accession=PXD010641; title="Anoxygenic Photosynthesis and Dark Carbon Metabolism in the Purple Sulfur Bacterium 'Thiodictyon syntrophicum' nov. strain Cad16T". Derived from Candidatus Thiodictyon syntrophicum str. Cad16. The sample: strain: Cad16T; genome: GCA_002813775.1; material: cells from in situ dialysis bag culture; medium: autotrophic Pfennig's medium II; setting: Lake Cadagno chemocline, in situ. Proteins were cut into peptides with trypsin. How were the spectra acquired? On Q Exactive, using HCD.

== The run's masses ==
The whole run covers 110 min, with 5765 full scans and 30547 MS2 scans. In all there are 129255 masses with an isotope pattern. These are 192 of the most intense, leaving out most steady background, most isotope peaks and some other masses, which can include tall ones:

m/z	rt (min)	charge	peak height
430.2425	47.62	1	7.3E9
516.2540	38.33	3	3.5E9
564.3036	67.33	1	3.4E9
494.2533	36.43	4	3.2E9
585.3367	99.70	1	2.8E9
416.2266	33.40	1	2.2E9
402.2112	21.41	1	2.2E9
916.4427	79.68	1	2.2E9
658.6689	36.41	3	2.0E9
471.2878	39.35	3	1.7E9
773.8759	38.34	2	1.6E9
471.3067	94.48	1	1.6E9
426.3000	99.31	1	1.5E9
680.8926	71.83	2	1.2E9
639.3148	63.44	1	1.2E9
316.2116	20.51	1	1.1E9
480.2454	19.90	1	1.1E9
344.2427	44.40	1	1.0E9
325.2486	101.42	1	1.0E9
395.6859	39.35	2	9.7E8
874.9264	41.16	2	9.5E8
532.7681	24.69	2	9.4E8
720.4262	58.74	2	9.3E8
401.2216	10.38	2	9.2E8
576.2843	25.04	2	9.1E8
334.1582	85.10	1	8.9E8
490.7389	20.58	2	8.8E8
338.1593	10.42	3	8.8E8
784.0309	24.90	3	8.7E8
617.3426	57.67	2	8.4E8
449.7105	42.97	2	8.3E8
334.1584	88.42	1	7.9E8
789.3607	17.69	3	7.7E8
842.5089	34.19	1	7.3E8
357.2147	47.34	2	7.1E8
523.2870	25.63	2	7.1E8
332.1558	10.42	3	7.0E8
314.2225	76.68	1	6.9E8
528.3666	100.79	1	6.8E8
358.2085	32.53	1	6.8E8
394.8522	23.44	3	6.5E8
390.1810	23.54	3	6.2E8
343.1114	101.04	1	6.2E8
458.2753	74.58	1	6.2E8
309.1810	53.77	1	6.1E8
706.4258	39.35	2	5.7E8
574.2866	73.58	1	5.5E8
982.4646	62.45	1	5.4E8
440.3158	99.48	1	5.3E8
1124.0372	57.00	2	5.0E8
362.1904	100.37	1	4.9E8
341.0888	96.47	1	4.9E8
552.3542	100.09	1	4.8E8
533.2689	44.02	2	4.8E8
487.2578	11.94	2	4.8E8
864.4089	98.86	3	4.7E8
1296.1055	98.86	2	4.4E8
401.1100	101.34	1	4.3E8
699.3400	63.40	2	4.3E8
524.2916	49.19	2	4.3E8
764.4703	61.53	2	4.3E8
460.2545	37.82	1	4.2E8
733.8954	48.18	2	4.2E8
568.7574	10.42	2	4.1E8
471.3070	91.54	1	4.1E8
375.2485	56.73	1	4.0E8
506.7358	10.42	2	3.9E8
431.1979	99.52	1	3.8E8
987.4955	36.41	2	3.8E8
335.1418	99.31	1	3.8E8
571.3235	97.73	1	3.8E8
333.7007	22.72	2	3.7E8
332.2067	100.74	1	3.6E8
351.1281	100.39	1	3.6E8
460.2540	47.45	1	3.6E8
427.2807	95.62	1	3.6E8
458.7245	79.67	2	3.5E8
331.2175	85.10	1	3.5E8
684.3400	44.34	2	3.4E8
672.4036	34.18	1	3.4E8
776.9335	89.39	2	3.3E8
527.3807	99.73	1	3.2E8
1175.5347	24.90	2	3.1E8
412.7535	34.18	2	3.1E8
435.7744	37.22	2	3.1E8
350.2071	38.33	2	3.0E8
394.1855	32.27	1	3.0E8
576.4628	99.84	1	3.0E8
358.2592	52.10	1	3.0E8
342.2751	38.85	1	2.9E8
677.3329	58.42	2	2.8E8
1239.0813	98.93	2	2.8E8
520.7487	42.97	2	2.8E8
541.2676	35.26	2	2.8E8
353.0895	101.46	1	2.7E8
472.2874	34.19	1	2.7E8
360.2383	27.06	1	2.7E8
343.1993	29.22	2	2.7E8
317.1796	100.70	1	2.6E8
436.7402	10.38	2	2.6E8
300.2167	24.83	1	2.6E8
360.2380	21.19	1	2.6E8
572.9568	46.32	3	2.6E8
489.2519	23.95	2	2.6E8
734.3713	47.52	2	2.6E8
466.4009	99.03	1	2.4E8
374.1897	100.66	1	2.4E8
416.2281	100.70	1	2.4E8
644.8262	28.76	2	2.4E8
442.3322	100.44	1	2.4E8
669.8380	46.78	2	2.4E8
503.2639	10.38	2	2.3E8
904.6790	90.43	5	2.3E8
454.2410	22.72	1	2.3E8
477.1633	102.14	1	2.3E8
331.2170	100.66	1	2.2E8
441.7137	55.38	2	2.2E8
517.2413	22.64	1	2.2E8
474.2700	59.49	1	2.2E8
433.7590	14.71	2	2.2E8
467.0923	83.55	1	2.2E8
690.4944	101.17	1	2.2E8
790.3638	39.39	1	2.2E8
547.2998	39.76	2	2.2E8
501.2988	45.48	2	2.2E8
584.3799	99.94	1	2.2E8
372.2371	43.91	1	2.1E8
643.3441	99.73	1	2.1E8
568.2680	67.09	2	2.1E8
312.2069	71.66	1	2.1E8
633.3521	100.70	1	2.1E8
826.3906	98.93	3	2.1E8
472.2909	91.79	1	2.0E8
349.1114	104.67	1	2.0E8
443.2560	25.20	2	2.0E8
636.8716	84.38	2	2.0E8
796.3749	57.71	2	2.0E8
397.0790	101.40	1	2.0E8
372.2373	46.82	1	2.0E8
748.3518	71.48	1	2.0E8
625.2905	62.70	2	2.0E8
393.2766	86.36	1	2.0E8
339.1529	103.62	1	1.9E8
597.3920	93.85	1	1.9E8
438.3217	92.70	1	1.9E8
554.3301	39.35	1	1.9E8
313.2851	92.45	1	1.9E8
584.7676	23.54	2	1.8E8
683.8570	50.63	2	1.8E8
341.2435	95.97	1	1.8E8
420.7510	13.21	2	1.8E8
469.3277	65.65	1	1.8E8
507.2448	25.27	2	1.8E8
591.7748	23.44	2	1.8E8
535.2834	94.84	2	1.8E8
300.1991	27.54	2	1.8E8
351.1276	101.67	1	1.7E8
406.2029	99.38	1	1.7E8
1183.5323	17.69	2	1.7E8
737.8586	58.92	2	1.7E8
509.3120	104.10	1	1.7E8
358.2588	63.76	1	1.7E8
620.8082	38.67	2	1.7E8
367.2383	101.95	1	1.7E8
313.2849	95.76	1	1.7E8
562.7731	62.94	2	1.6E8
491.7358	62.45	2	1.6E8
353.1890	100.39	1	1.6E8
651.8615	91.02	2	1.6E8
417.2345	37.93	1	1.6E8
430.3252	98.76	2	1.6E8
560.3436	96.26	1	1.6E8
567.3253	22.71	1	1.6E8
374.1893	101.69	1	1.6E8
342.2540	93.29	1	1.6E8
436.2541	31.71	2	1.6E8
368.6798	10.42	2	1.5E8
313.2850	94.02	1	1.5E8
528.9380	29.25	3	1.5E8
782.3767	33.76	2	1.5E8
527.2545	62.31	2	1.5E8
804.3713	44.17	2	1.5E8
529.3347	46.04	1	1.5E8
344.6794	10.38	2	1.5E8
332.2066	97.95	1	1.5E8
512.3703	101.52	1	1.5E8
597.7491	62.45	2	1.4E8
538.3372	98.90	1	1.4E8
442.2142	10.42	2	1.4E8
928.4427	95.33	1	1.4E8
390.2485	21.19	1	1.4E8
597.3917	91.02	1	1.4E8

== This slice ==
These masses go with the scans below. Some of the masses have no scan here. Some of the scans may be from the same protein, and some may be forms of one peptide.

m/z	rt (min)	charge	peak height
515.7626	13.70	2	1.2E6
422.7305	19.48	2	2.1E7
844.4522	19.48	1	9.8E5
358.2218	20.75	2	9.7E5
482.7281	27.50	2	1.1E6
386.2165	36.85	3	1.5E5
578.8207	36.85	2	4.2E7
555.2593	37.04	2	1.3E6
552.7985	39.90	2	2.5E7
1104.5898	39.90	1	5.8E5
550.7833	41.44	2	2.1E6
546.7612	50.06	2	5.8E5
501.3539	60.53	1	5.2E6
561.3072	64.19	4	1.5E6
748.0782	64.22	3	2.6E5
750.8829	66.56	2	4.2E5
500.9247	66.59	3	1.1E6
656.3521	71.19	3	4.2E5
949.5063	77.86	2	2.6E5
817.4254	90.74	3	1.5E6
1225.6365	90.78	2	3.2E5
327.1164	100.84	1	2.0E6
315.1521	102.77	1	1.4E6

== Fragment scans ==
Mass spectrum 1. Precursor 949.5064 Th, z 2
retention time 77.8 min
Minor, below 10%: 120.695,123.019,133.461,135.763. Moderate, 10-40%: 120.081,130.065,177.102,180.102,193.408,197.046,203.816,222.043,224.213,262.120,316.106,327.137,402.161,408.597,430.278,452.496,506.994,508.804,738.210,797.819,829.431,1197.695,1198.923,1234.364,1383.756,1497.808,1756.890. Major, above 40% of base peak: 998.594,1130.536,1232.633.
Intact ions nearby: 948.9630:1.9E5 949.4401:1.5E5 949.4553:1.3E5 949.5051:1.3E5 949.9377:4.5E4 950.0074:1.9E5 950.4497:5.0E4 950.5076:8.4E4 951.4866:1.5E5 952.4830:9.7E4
Peptide call: TANDIGEGAAPILTQALSR
Chance of being right: 0.60
Assigned peaks:
m/z 402.161: b4
m/z 998.594: y9
m/z 1197.695: y12
m/z 1383.756: y14

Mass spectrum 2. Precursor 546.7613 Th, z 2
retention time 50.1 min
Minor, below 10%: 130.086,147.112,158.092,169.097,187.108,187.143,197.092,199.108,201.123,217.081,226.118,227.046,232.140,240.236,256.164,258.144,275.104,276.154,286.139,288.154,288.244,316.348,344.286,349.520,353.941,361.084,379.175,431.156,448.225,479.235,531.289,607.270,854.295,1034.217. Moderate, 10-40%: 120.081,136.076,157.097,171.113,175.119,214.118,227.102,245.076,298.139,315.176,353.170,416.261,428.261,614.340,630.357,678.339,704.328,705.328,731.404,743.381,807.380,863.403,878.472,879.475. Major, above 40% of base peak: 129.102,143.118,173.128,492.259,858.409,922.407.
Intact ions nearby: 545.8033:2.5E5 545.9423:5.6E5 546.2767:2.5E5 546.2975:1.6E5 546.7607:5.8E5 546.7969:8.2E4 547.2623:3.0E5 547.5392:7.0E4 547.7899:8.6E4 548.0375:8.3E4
Peptide call: AVDEWLM[+15.9949]GR
Chance of being right: 0.99
Assigned peaks:
m/z 143.118: a2
m/z 158.092: y1-NH3
m/z 171.113: b2
m/z 175.119: y1
m/z 232.140: y2
m/z 258.144: a3
m/z 286.139: b3
m/z 315.176: y3-CH4SO
m/z 379.175: y3
m/z 428.261: y4-CH4SO
m/z 431.156: int. DEW
m/z 492.259: y4
m/z 614.340: y5-CH4SO
m/z 678.339: y5
m/z 743.381: y6-CH4SO
m/z 807.380: y6
m/z 858.409: y7-CH4SO
m/z 922.407: y7

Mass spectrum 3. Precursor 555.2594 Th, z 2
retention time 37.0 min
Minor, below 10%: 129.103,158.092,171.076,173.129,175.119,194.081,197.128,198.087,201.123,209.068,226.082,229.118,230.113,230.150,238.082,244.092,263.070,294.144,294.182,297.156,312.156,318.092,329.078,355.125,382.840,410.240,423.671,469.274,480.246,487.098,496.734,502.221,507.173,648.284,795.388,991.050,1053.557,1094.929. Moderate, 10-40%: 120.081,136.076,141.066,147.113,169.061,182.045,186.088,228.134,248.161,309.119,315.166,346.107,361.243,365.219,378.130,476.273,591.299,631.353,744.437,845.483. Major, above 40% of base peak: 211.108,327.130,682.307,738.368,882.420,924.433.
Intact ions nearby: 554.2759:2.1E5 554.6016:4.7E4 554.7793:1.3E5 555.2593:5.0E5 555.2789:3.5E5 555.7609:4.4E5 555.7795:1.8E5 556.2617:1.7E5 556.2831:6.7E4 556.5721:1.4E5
Peptide call: ANGEFDDLTK
Chance of being right: 0.99
Assigned peaks:
m/z 120.081: immonium F
m/z 129.103: y1-H2O
m/z 147.113: y1
m/z 158.092: a2
m/z 169.061: b2-NH3
m/z 186.088: b2
m/z 226.082: b3-NH3
m/z 230.150: y2-H2O
m/z 248.161: y2
m/z 355.125: b4-NH3
m/z 361.243: y3
m/z 378.130: int. FDD
m/z 476.273: y4
m/z 507.173: int. EFDD
m/z 591.299: y5
m/z 738.368: y6
m/z 924.433: y8

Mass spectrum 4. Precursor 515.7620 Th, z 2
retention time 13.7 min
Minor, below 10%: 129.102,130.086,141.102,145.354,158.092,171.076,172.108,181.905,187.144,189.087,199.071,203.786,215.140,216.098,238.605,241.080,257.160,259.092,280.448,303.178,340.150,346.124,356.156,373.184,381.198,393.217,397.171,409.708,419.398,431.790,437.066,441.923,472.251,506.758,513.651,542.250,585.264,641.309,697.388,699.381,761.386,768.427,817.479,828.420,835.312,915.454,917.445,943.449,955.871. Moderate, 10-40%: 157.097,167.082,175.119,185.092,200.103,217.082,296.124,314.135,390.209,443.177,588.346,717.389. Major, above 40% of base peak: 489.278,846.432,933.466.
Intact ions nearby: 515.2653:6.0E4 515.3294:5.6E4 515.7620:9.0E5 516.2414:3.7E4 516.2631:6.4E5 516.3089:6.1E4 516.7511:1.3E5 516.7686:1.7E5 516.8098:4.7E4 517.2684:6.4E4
Peptide call: PSEEVVSQR
Chance of being right: 0.99
Assigned peaks:
m/z 157.097: a2
m/z 158.092: y1-NH3
m/z 167.082: b2-H2O
m/z 175.119: y1
m/z 185.092: b2
m/z 189.087: int. SE-CO
m/z 199.071: int. SE-H2O
m/z 216.098: int. SQ
m/z 217.082: int. SE
m/z 241.080: int. EE-H2O
m/z 259.092: int. EE
m/z 296.124: b3-H2O
m/z 303.178: y2
m/z 314.135: b3
m/z 346.124: int. SEE
m/z 373.184: y3-NH3
m/z 390.209: y3
m/z 443.177: b4
m/z 472.251: y4-NH3
m/z 489.278: y4
m/z 506.758: parent-H2O++
m/z 542.250: b5
m/z 588.346: y5
m/z 641.309: b6
m/z 699.381: y6-H2O
m/z 717.389: y6
m/z 828.420: y7-H2O
m/z 846.432: y7
m/z 915.454: y8-H2O
m/z 933.466: y8

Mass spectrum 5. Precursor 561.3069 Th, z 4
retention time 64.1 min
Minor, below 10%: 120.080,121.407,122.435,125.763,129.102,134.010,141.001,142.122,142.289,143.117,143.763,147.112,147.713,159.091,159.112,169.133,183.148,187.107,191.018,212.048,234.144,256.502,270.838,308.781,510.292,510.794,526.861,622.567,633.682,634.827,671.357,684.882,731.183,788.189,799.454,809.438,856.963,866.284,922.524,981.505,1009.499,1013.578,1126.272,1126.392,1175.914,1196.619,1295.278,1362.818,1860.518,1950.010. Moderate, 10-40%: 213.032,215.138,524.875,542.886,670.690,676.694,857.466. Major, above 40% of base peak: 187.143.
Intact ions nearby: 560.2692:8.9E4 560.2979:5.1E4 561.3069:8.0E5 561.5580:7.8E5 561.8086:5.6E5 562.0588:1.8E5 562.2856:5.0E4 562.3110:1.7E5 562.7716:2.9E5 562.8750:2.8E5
Peptide call: TIESVDAITRHPLYAELVSK
Chance of being right: 0.90
Assigned peaks:
m/z 129.102: y1-H2O
m/z 147.112: y1
m/z 159.112: int. SV-CO
m/z 187.107: int. SV
m/z 187.143: a2
m/z 215.138: b2
m/z 234.144: y2
m/z 510.292: y9++
m/z 510.794: y9++ iso1
m/z 633.682: y17+++
m/z 676.694: y18+++
m/z 799.454: y14++
m/z 809.438: y7
m/z 856.963: y15++
m/z 922.524: y8

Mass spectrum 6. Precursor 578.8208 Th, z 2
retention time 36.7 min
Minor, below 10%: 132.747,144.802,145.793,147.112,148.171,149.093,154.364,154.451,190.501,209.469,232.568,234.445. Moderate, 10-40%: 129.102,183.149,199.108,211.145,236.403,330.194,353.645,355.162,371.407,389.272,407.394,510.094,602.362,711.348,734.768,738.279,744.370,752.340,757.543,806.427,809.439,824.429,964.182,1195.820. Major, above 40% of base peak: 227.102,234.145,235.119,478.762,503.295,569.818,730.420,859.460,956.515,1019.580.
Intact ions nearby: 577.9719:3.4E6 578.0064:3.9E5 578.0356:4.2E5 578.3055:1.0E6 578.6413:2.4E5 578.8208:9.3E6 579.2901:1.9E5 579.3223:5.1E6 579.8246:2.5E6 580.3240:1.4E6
Compared with scan 5, the neutral mass is about 1085.57 Da lighter. The peaks in common include scan 5's y1, y2 and y7.
Peptide call: HPLYAELVSK
Chance of being right: 0.95
Assigned peaks:
m/z 129.102: y1-H2O
m/z 147.112: y1
m/z 234.145: y2
m/z 235.119: b2
m/z 330.194: b3-H2O
m/z 569.818: parent-H2O++
m/z 711.348: b6
m/z 806.427: b7-H2O
m/z 809.439: y7
m/z 824.429: b7
m/z 1019.580: y9
Probably mixed in: LSPEQVTQVR [z=2] - y4 503.295, y5 602.362, y6 730.420, y7 859.460, y8 956.515

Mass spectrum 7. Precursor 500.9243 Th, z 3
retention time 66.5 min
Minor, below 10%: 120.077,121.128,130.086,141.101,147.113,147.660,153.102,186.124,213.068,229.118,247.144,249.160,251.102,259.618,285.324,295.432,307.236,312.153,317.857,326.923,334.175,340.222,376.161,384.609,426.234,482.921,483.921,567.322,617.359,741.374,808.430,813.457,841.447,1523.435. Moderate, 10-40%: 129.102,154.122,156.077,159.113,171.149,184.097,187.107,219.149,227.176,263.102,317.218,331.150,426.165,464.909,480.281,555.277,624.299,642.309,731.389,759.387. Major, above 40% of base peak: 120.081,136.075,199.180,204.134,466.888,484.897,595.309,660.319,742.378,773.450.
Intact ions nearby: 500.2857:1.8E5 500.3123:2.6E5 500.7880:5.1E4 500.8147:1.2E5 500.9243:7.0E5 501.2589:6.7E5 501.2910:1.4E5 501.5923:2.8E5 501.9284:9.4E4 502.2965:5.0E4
Peptide call: KLDESSVFDYLGK
Chance of being right: 0.99
Assigned peaks:
m/z 120.081: immonium F
m/z 129.102: y1-H2O
m/z 130.086: y1-NH3
m/z 136.075: immonium Y
m/z 147.113: y1
m/z 159.113: y3++
m/z 186.124: y2-H2O
m/z 187.107: y2-NH3
m/z 204.134: y2
m/z 219.149: int. VF-CO
m/z 229.118: int. LD
m/z 247.144: int. VF
m/z 263.102: int. FD
m/z 317.218: y3
m/z 334.175: int. SVF
m/z 426.165: int. FDY
m/z 480.281: y4
m/z 555.277: b5-H2O
m/z 595.309: y5
m/z 642.309: b6-H2O
m/z 660.319: b6
m/z 731.389: a7
m/z 741.374: b7-H2O
m/z 742.378: y6
m/z 759.387: b7
m/z 841.447: y7

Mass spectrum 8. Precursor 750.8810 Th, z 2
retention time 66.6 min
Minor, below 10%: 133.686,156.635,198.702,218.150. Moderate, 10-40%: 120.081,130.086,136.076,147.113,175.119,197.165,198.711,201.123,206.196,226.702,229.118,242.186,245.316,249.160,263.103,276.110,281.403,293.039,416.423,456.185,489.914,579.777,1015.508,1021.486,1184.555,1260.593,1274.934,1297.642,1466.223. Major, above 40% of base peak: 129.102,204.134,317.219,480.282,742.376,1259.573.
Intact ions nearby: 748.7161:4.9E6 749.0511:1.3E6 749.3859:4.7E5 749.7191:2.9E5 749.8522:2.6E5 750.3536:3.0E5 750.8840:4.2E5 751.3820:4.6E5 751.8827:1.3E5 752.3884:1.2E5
The same neutral mass as scan 7, in a different charge state and at about the same time. Shared peaks include scan 7's y1, y2, y3, y4 and y6.
Peptide call: KLDESSVFDYLGK
Chance of being right: 0.99
Assigned peaks:
m/z 120.081: immonium F
m/z 129.102: y1-H2O
m/z 130.086: y1-NH3
m/z 136.076: immonium Y
m/z 147.113: y1
m/z 201.123: int. LD-CO
m/z 204.134: y2
m/z 229.118: int. LD
m/z 242.186: b2
m/z 263.103: int. FD
m/z 317.219: y3
m/z 480.282: y4
m/z 742.376: y6
m/z 1015.508: y9
m/z 1021.486: b9
m/z 1184.555: b10
m/z 1259.573: y11
m/z 1297.642: b11

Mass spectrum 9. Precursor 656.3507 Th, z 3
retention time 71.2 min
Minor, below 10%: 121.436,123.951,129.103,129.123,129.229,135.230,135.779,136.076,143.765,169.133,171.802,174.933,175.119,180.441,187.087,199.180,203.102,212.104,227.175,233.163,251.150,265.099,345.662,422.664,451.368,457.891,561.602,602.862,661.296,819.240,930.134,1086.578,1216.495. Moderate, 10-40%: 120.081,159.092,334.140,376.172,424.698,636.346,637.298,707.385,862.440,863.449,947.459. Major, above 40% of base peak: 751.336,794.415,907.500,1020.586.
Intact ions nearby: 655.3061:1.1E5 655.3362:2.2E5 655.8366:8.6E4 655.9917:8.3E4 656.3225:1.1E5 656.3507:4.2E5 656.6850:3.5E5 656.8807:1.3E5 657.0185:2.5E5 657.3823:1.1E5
Peptide call: HLEQENPVLLSAVQSFR
Chance of being right: 0.99
Assigned peaks:
m/z 120.081: immonium F
m/z 175.119: y1
m/z 199.180: int. LL-CO
m/z 212.104: int. NP
m/z 227.175: int. LL
m/z 251.150: b2
m/z 376.172: b6++
m/z 424.698: b7++
m/z 636.346: y5
m/z 637.298: b5
m/z 707.385: y6
m/z 751.336: b6
m/z 794.415: y7
m/z 907.500: y8
m/z 947.459: b8
m/z 1020.586: y9

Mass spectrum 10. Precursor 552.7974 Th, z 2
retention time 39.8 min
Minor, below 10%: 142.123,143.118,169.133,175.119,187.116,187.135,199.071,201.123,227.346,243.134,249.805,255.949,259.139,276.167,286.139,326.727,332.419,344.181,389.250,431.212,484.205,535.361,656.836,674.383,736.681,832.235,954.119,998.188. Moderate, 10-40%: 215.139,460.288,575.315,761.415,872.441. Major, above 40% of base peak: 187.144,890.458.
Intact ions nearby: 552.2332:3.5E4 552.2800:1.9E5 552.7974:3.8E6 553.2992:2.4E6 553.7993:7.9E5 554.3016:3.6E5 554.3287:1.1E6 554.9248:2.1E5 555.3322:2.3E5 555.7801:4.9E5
Peptide call: TIESVDAITR
Chance of being right: 0.99
Assigned peaks:
m/z 175.119: y1
m/z 187.144: a2
m/z 215.139: b2
m/z 243.134: int. IE
m/z 259.139: y2-NH3
m/z 276.167: y2
m/z 286.139: int. VDA
m/z 344.181: b3
m/z 389.250: y3
m/z 431.212: b4
m/z 460.288: y4
m/z 575.315: y5
m/z 674.383: y6
m/z 761.415: y7
m/z 872.441: y8-H2O
m/z 890.458: y8

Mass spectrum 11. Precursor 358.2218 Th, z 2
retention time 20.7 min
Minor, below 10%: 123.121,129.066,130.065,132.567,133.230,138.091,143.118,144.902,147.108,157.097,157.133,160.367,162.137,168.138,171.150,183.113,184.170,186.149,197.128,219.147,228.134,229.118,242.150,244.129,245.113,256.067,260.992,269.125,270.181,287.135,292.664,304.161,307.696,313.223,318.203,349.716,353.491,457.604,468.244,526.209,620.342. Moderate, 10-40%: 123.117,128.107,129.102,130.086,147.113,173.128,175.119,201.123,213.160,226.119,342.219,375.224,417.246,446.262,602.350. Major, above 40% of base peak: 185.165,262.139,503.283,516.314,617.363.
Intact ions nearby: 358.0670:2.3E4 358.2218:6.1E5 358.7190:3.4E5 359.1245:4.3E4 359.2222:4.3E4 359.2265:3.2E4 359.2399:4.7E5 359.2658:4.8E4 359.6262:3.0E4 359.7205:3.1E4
Peptide call: IVGALDK
Chance of being right: 0.99
Assigned peaks:
m/z 129.066: int. GA
m/z 129.102: y1-H2O
m/z 130.086: y1-NH3
m/z 147.113: y1
m/z 157.097: int. VG
m/z 185.165: a2
m/z 201.123: int. LD-CO
m/z 213.160: b2
m/z 228.134: int. VGA
m/z 229.118: int. LD
m/z 242.150: int. GAL
m/z 244.129: y2-H2O
m/z 245.113: y2-NH3
m/z 262.139: y2
m/z 270.181: b3
m/z 375.224: y3
m/z 446.262: y4
m/z 503.283: y5
m/z 602.350: y6

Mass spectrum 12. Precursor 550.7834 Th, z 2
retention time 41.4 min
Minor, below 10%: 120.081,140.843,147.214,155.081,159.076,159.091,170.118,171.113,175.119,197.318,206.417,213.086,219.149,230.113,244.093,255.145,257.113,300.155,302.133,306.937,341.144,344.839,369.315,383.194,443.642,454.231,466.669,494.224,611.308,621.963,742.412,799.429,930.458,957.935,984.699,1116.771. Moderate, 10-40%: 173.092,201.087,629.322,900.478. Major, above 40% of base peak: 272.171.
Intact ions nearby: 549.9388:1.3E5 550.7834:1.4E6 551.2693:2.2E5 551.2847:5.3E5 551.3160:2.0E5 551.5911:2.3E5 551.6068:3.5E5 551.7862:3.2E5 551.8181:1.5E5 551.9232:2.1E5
Peptide call: AETGLELDPR
Chance of being right: 0.99
Assigned peaks:
m/z 159.076: int. TG
m/z 171.113: int. GL
m/z 173.092: a2
m/z 175.119: y1
m/z 201.087: b2
m/z 213.086: int. DP
m/z 255.145: y2-NH3
m/z 272.171: y2
m/z 300.155: int. GLE
m/z 302.133: b3
m/z 341.144: b4-H2O
m/z 454.231: b5-H2O
m/z 611.308: y5-H2O
m/z 629.322: y5
m/z 742.412: y6
m/z 799.429: y7
m/z 900.478: y8

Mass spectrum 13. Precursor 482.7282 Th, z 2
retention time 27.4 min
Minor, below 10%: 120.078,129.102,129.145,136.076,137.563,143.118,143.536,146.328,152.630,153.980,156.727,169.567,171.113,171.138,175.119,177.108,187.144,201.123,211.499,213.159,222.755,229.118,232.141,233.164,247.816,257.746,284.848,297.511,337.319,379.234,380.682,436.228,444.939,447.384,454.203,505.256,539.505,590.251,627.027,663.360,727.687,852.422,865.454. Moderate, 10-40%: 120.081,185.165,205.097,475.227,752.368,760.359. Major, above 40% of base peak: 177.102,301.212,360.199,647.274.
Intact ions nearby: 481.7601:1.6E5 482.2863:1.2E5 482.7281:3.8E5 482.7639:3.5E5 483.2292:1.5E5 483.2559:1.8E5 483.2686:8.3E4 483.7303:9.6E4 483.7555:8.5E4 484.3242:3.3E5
Peptide call: GFIGDDQGR
Chance of being right: 0.99
Assigned peaks:
m/z 120.081: immonium F
m/z 143.118: int. IG-CO
m/z 171.113: int. IG
m/z 175.119: y1
m/z 177.102: a2
m/z 205.097: b2
m/z 232.141: y2
m/z 360.199: y3
m/z 380.682: y7++
m/z 475.227: y4
m/z 590.251: y5
m/z 647.274: y6
m/z 760.359: y7

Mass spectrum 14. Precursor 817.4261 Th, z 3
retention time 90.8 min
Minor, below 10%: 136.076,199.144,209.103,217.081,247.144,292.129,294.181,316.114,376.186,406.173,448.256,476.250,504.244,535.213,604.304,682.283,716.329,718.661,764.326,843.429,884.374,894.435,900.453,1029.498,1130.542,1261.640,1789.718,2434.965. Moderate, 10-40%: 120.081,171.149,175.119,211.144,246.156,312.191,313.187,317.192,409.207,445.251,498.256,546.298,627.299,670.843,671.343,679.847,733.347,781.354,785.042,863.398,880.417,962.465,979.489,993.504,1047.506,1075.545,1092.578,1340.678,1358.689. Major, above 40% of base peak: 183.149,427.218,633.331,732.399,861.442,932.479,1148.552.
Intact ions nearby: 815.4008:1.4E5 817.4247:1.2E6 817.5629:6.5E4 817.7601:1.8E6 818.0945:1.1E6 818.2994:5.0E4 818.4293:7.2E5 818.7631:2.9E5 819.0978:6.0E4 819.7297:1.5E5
Peptide call: VVNYQEFVIPLTDAEVSTQAAR
Chance of being right: 0.99
Assigned peaks:
m/z 120.081: immonium F
m/z 136.076: immonium Y
m/z 171.149: a2
m/z 175.119: y1
m/z 183.149: int. IP-CO
m/z 199.144: b2
m/z 211.144: int. IP
m/z 217.081: int. TD
m/z 246.156: y2
m/z 247.144: int. FV
m/z 292.129: int. YQ
m/z 294.181: int. PLT-H2O
m/z 312.191: int. PLT
m/z 313.187: b3
m/z 316.114: int. DAE
m/z 317.192: y3
m/z 376.186: int. EFV
m/z 406.173: int. NYQ
m/z 427.218: int. PLTD
m/z 445.251: y4
m/z 448.256: a4
m/z 476.250: b4
m/z 498.256: int. PLTDA
m/z 504.244: int. QEFV
m/z 535.213: int. NYQE
m/z 546.298: y5
m/z 604.304: b5
m/z 627.299: int. PLTDAE
m/z 633.331: y6
m/z 670.843: y13-H2O++
m/z 671.343: y13-H2O++ iso1
m/z 679.847: y13++
m/z 716.329: b6-NH3
m/z 732.399: y7
m/z 733.347: b6
m/z 843.429: y8-H2O
m/z 861.442: y8
m/z 863.398: b7-NH3
m/z 880.417: b7
m/z 932.479: y9
m/z 962.465: b8-NH3
m/z 979.489: b8
m/z 1029.498: y10-H2O
m/z 1047.506: y10
m/z 1075.545: b9-NH3
m/z 1092.578: b9
m/z 1130.542: y11-H2O
m/z 1148.552: y11
m/z 1261.640: y12
m/z 1340.678: y13-H2O
m/z 1358.689: y13

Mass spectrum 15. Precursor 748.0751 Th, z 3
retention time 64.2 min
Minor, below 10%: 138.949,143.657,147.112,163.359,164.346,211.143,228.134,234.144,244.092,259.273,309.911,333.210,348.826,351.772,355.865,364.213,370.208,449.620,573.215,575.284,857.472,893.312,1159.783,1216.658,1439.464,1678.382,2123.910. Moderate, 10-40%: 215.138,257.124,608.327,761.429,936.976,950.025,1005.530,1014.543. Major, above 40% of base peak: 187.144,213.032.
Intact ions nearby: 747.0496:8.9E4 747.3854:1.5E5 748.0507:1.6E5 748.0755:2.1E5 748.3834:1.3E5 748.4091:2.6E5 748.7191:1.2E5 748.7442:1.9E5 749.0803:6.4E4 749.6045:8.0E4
Same neutral mass as scan 5, at another charge and at about the same time. The peaks in common include scan 5's b2, y1 and y2.
Peptide call: TIESVDAITRHPLYAELVSK
Chance of being right: 0.90
Assigned peaks:
m/z 147.112: y1
m/z 187.144: a2
m/z 215.138: b2
m/z 234.144: y2
m/z 333.210: y3
m/z 950.025: y17++
m/z 1005.530: y18-H2O++
m/z 1014.543: y18++

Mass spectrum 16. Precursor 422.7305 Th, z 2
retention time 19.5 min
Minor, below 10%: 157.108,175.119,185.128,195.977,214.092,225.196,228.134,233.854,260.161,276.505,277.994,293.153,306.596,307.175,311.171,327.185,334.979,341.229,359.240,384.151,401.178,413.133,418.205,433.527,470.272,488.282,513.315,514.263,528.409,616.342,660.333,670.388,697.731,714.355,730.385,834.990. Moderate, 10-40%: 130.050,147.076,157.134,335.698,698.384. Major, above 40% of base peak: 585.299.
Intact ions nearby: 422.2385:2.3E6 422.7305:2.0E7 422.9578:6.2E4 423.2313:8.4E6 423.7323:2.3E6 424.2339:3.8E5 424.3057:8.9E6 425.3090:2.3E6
Peptide call: AIREDLQ
Chance of being right: 0.99
Assigned peaks:
m/z 130.050: y1-NH3
m/z 147.076: y1
m/z 157.134: a2
m/z 185.128: b2
m/z 260.161: y2
m/z 293.153: b5++
m/z 341.229: b3
m/z 401.178: int. RED
m/z 470.272: b4
m/z 514.263: int. IRED
m/z 585.299: b5
m/z 660.333: y5
m/z 670.388: a6
m/z 698.384: b6

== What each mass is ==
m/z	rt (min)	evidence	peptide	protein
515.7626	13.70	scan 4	PSEEVVSQR	Dynamin family protein (A0A2K8U8N5)
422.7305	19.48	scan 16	AIREDLQ	DUF485 domain-containing protein (A0A2K8UFU1)
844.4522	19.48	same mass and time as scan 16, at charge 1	AIREDLQ	DUF485 domain-containing protein (A0A2K8UFU1)
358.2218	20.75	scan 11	IVGALDK	Dynamin family protein (A0A2K8U8N5)
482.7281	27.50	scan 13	GFIGDDQGR	gltD
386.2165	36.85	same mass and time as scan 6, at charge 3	HPLYAELVSK	DUF485 domain-containing protein (A0A2K8UFU1)
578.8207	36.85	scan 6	HPLYAELVSK	DUF485 domain-containing protein (A0A2K8UFU1)
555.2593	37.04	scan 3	ANGEFDDLTK	DUF485 domain-containing protein (A0A2K8UFU1)
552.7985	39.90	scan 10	TIESVDAITR	DUF485 domain-containing protein (A0A2K8UFU1)
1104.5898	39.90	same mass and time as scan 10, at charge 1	TIESVDAITR	DUF485 domain-containing protein (A0A2K8UFU1)
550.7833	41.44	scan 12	AETGLELDPR	gltD
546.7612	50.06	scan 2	AVDEWLM[+15.9949]GR	gltD
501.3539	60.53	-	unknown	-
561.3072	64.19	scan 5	TIESVDAITRHPLYAELVSK	DUF485 domain-containing protein (A0A2K8UFU1)
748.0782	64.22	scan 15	TIESVDAITRHPLYAELVSK	DUF485 domain-containing protein (A0A2K8UFU1)
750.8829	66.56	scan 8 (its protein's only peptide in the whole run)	KLDESSVFDYLGK	Uncharacterized protein (A0A2K8UEB4) (rests on one peptide)
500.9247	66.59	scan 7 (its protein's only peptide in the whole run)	KLDESSVFDYLGK	Uncharacterized protein (A0A2K8UEB4) (rests on one peptide)
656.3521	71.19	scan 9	HLEQENPVLLSAVQSFR	Dynamin family protein (A0A2K8U8N5)
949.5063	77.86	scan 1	TANDIGEGAAPILTQALSR (uncertain)	Dynamin family protein (A0A2K8U8N5), if the peptide is right
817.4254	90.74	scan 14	VVNYQEFVIPLTDAEVSTQAAR	gltD
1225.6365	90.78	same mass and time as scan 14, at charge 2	VVNYQEFVIPLTDAEVSTQAAR	gltD
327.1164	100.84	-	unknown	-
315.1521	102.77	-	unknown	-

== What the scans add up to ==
- Scans 2, 12, 13 and 14: 4 peptides of Glutamate synthase (gltD, A0A2K8U3B1, Candidatus Thiodictyon). These scans cover residues 24-45, 356-364, 420-429 and 475-483 of its 488 residues.
- Scans 3, 5, 6, 10, 15 and 16: 5 peptides of DUF485 domain-containing protein (THSYN_27865, A0A2K8UFU1, Candidatus Thiodictyon). These scans cover residues 2-21 and 86-102 of its 102 residues.
- Scans 4, 9 and 11: 3 peptides of Dynamin family protein (THSYN_13840, A0A2K8U8N5, Candidatus Thiodictyon). These scans cover residues 2-10, 17-33 and 306-312 of its 486 residues. Scan 1 may belong here too.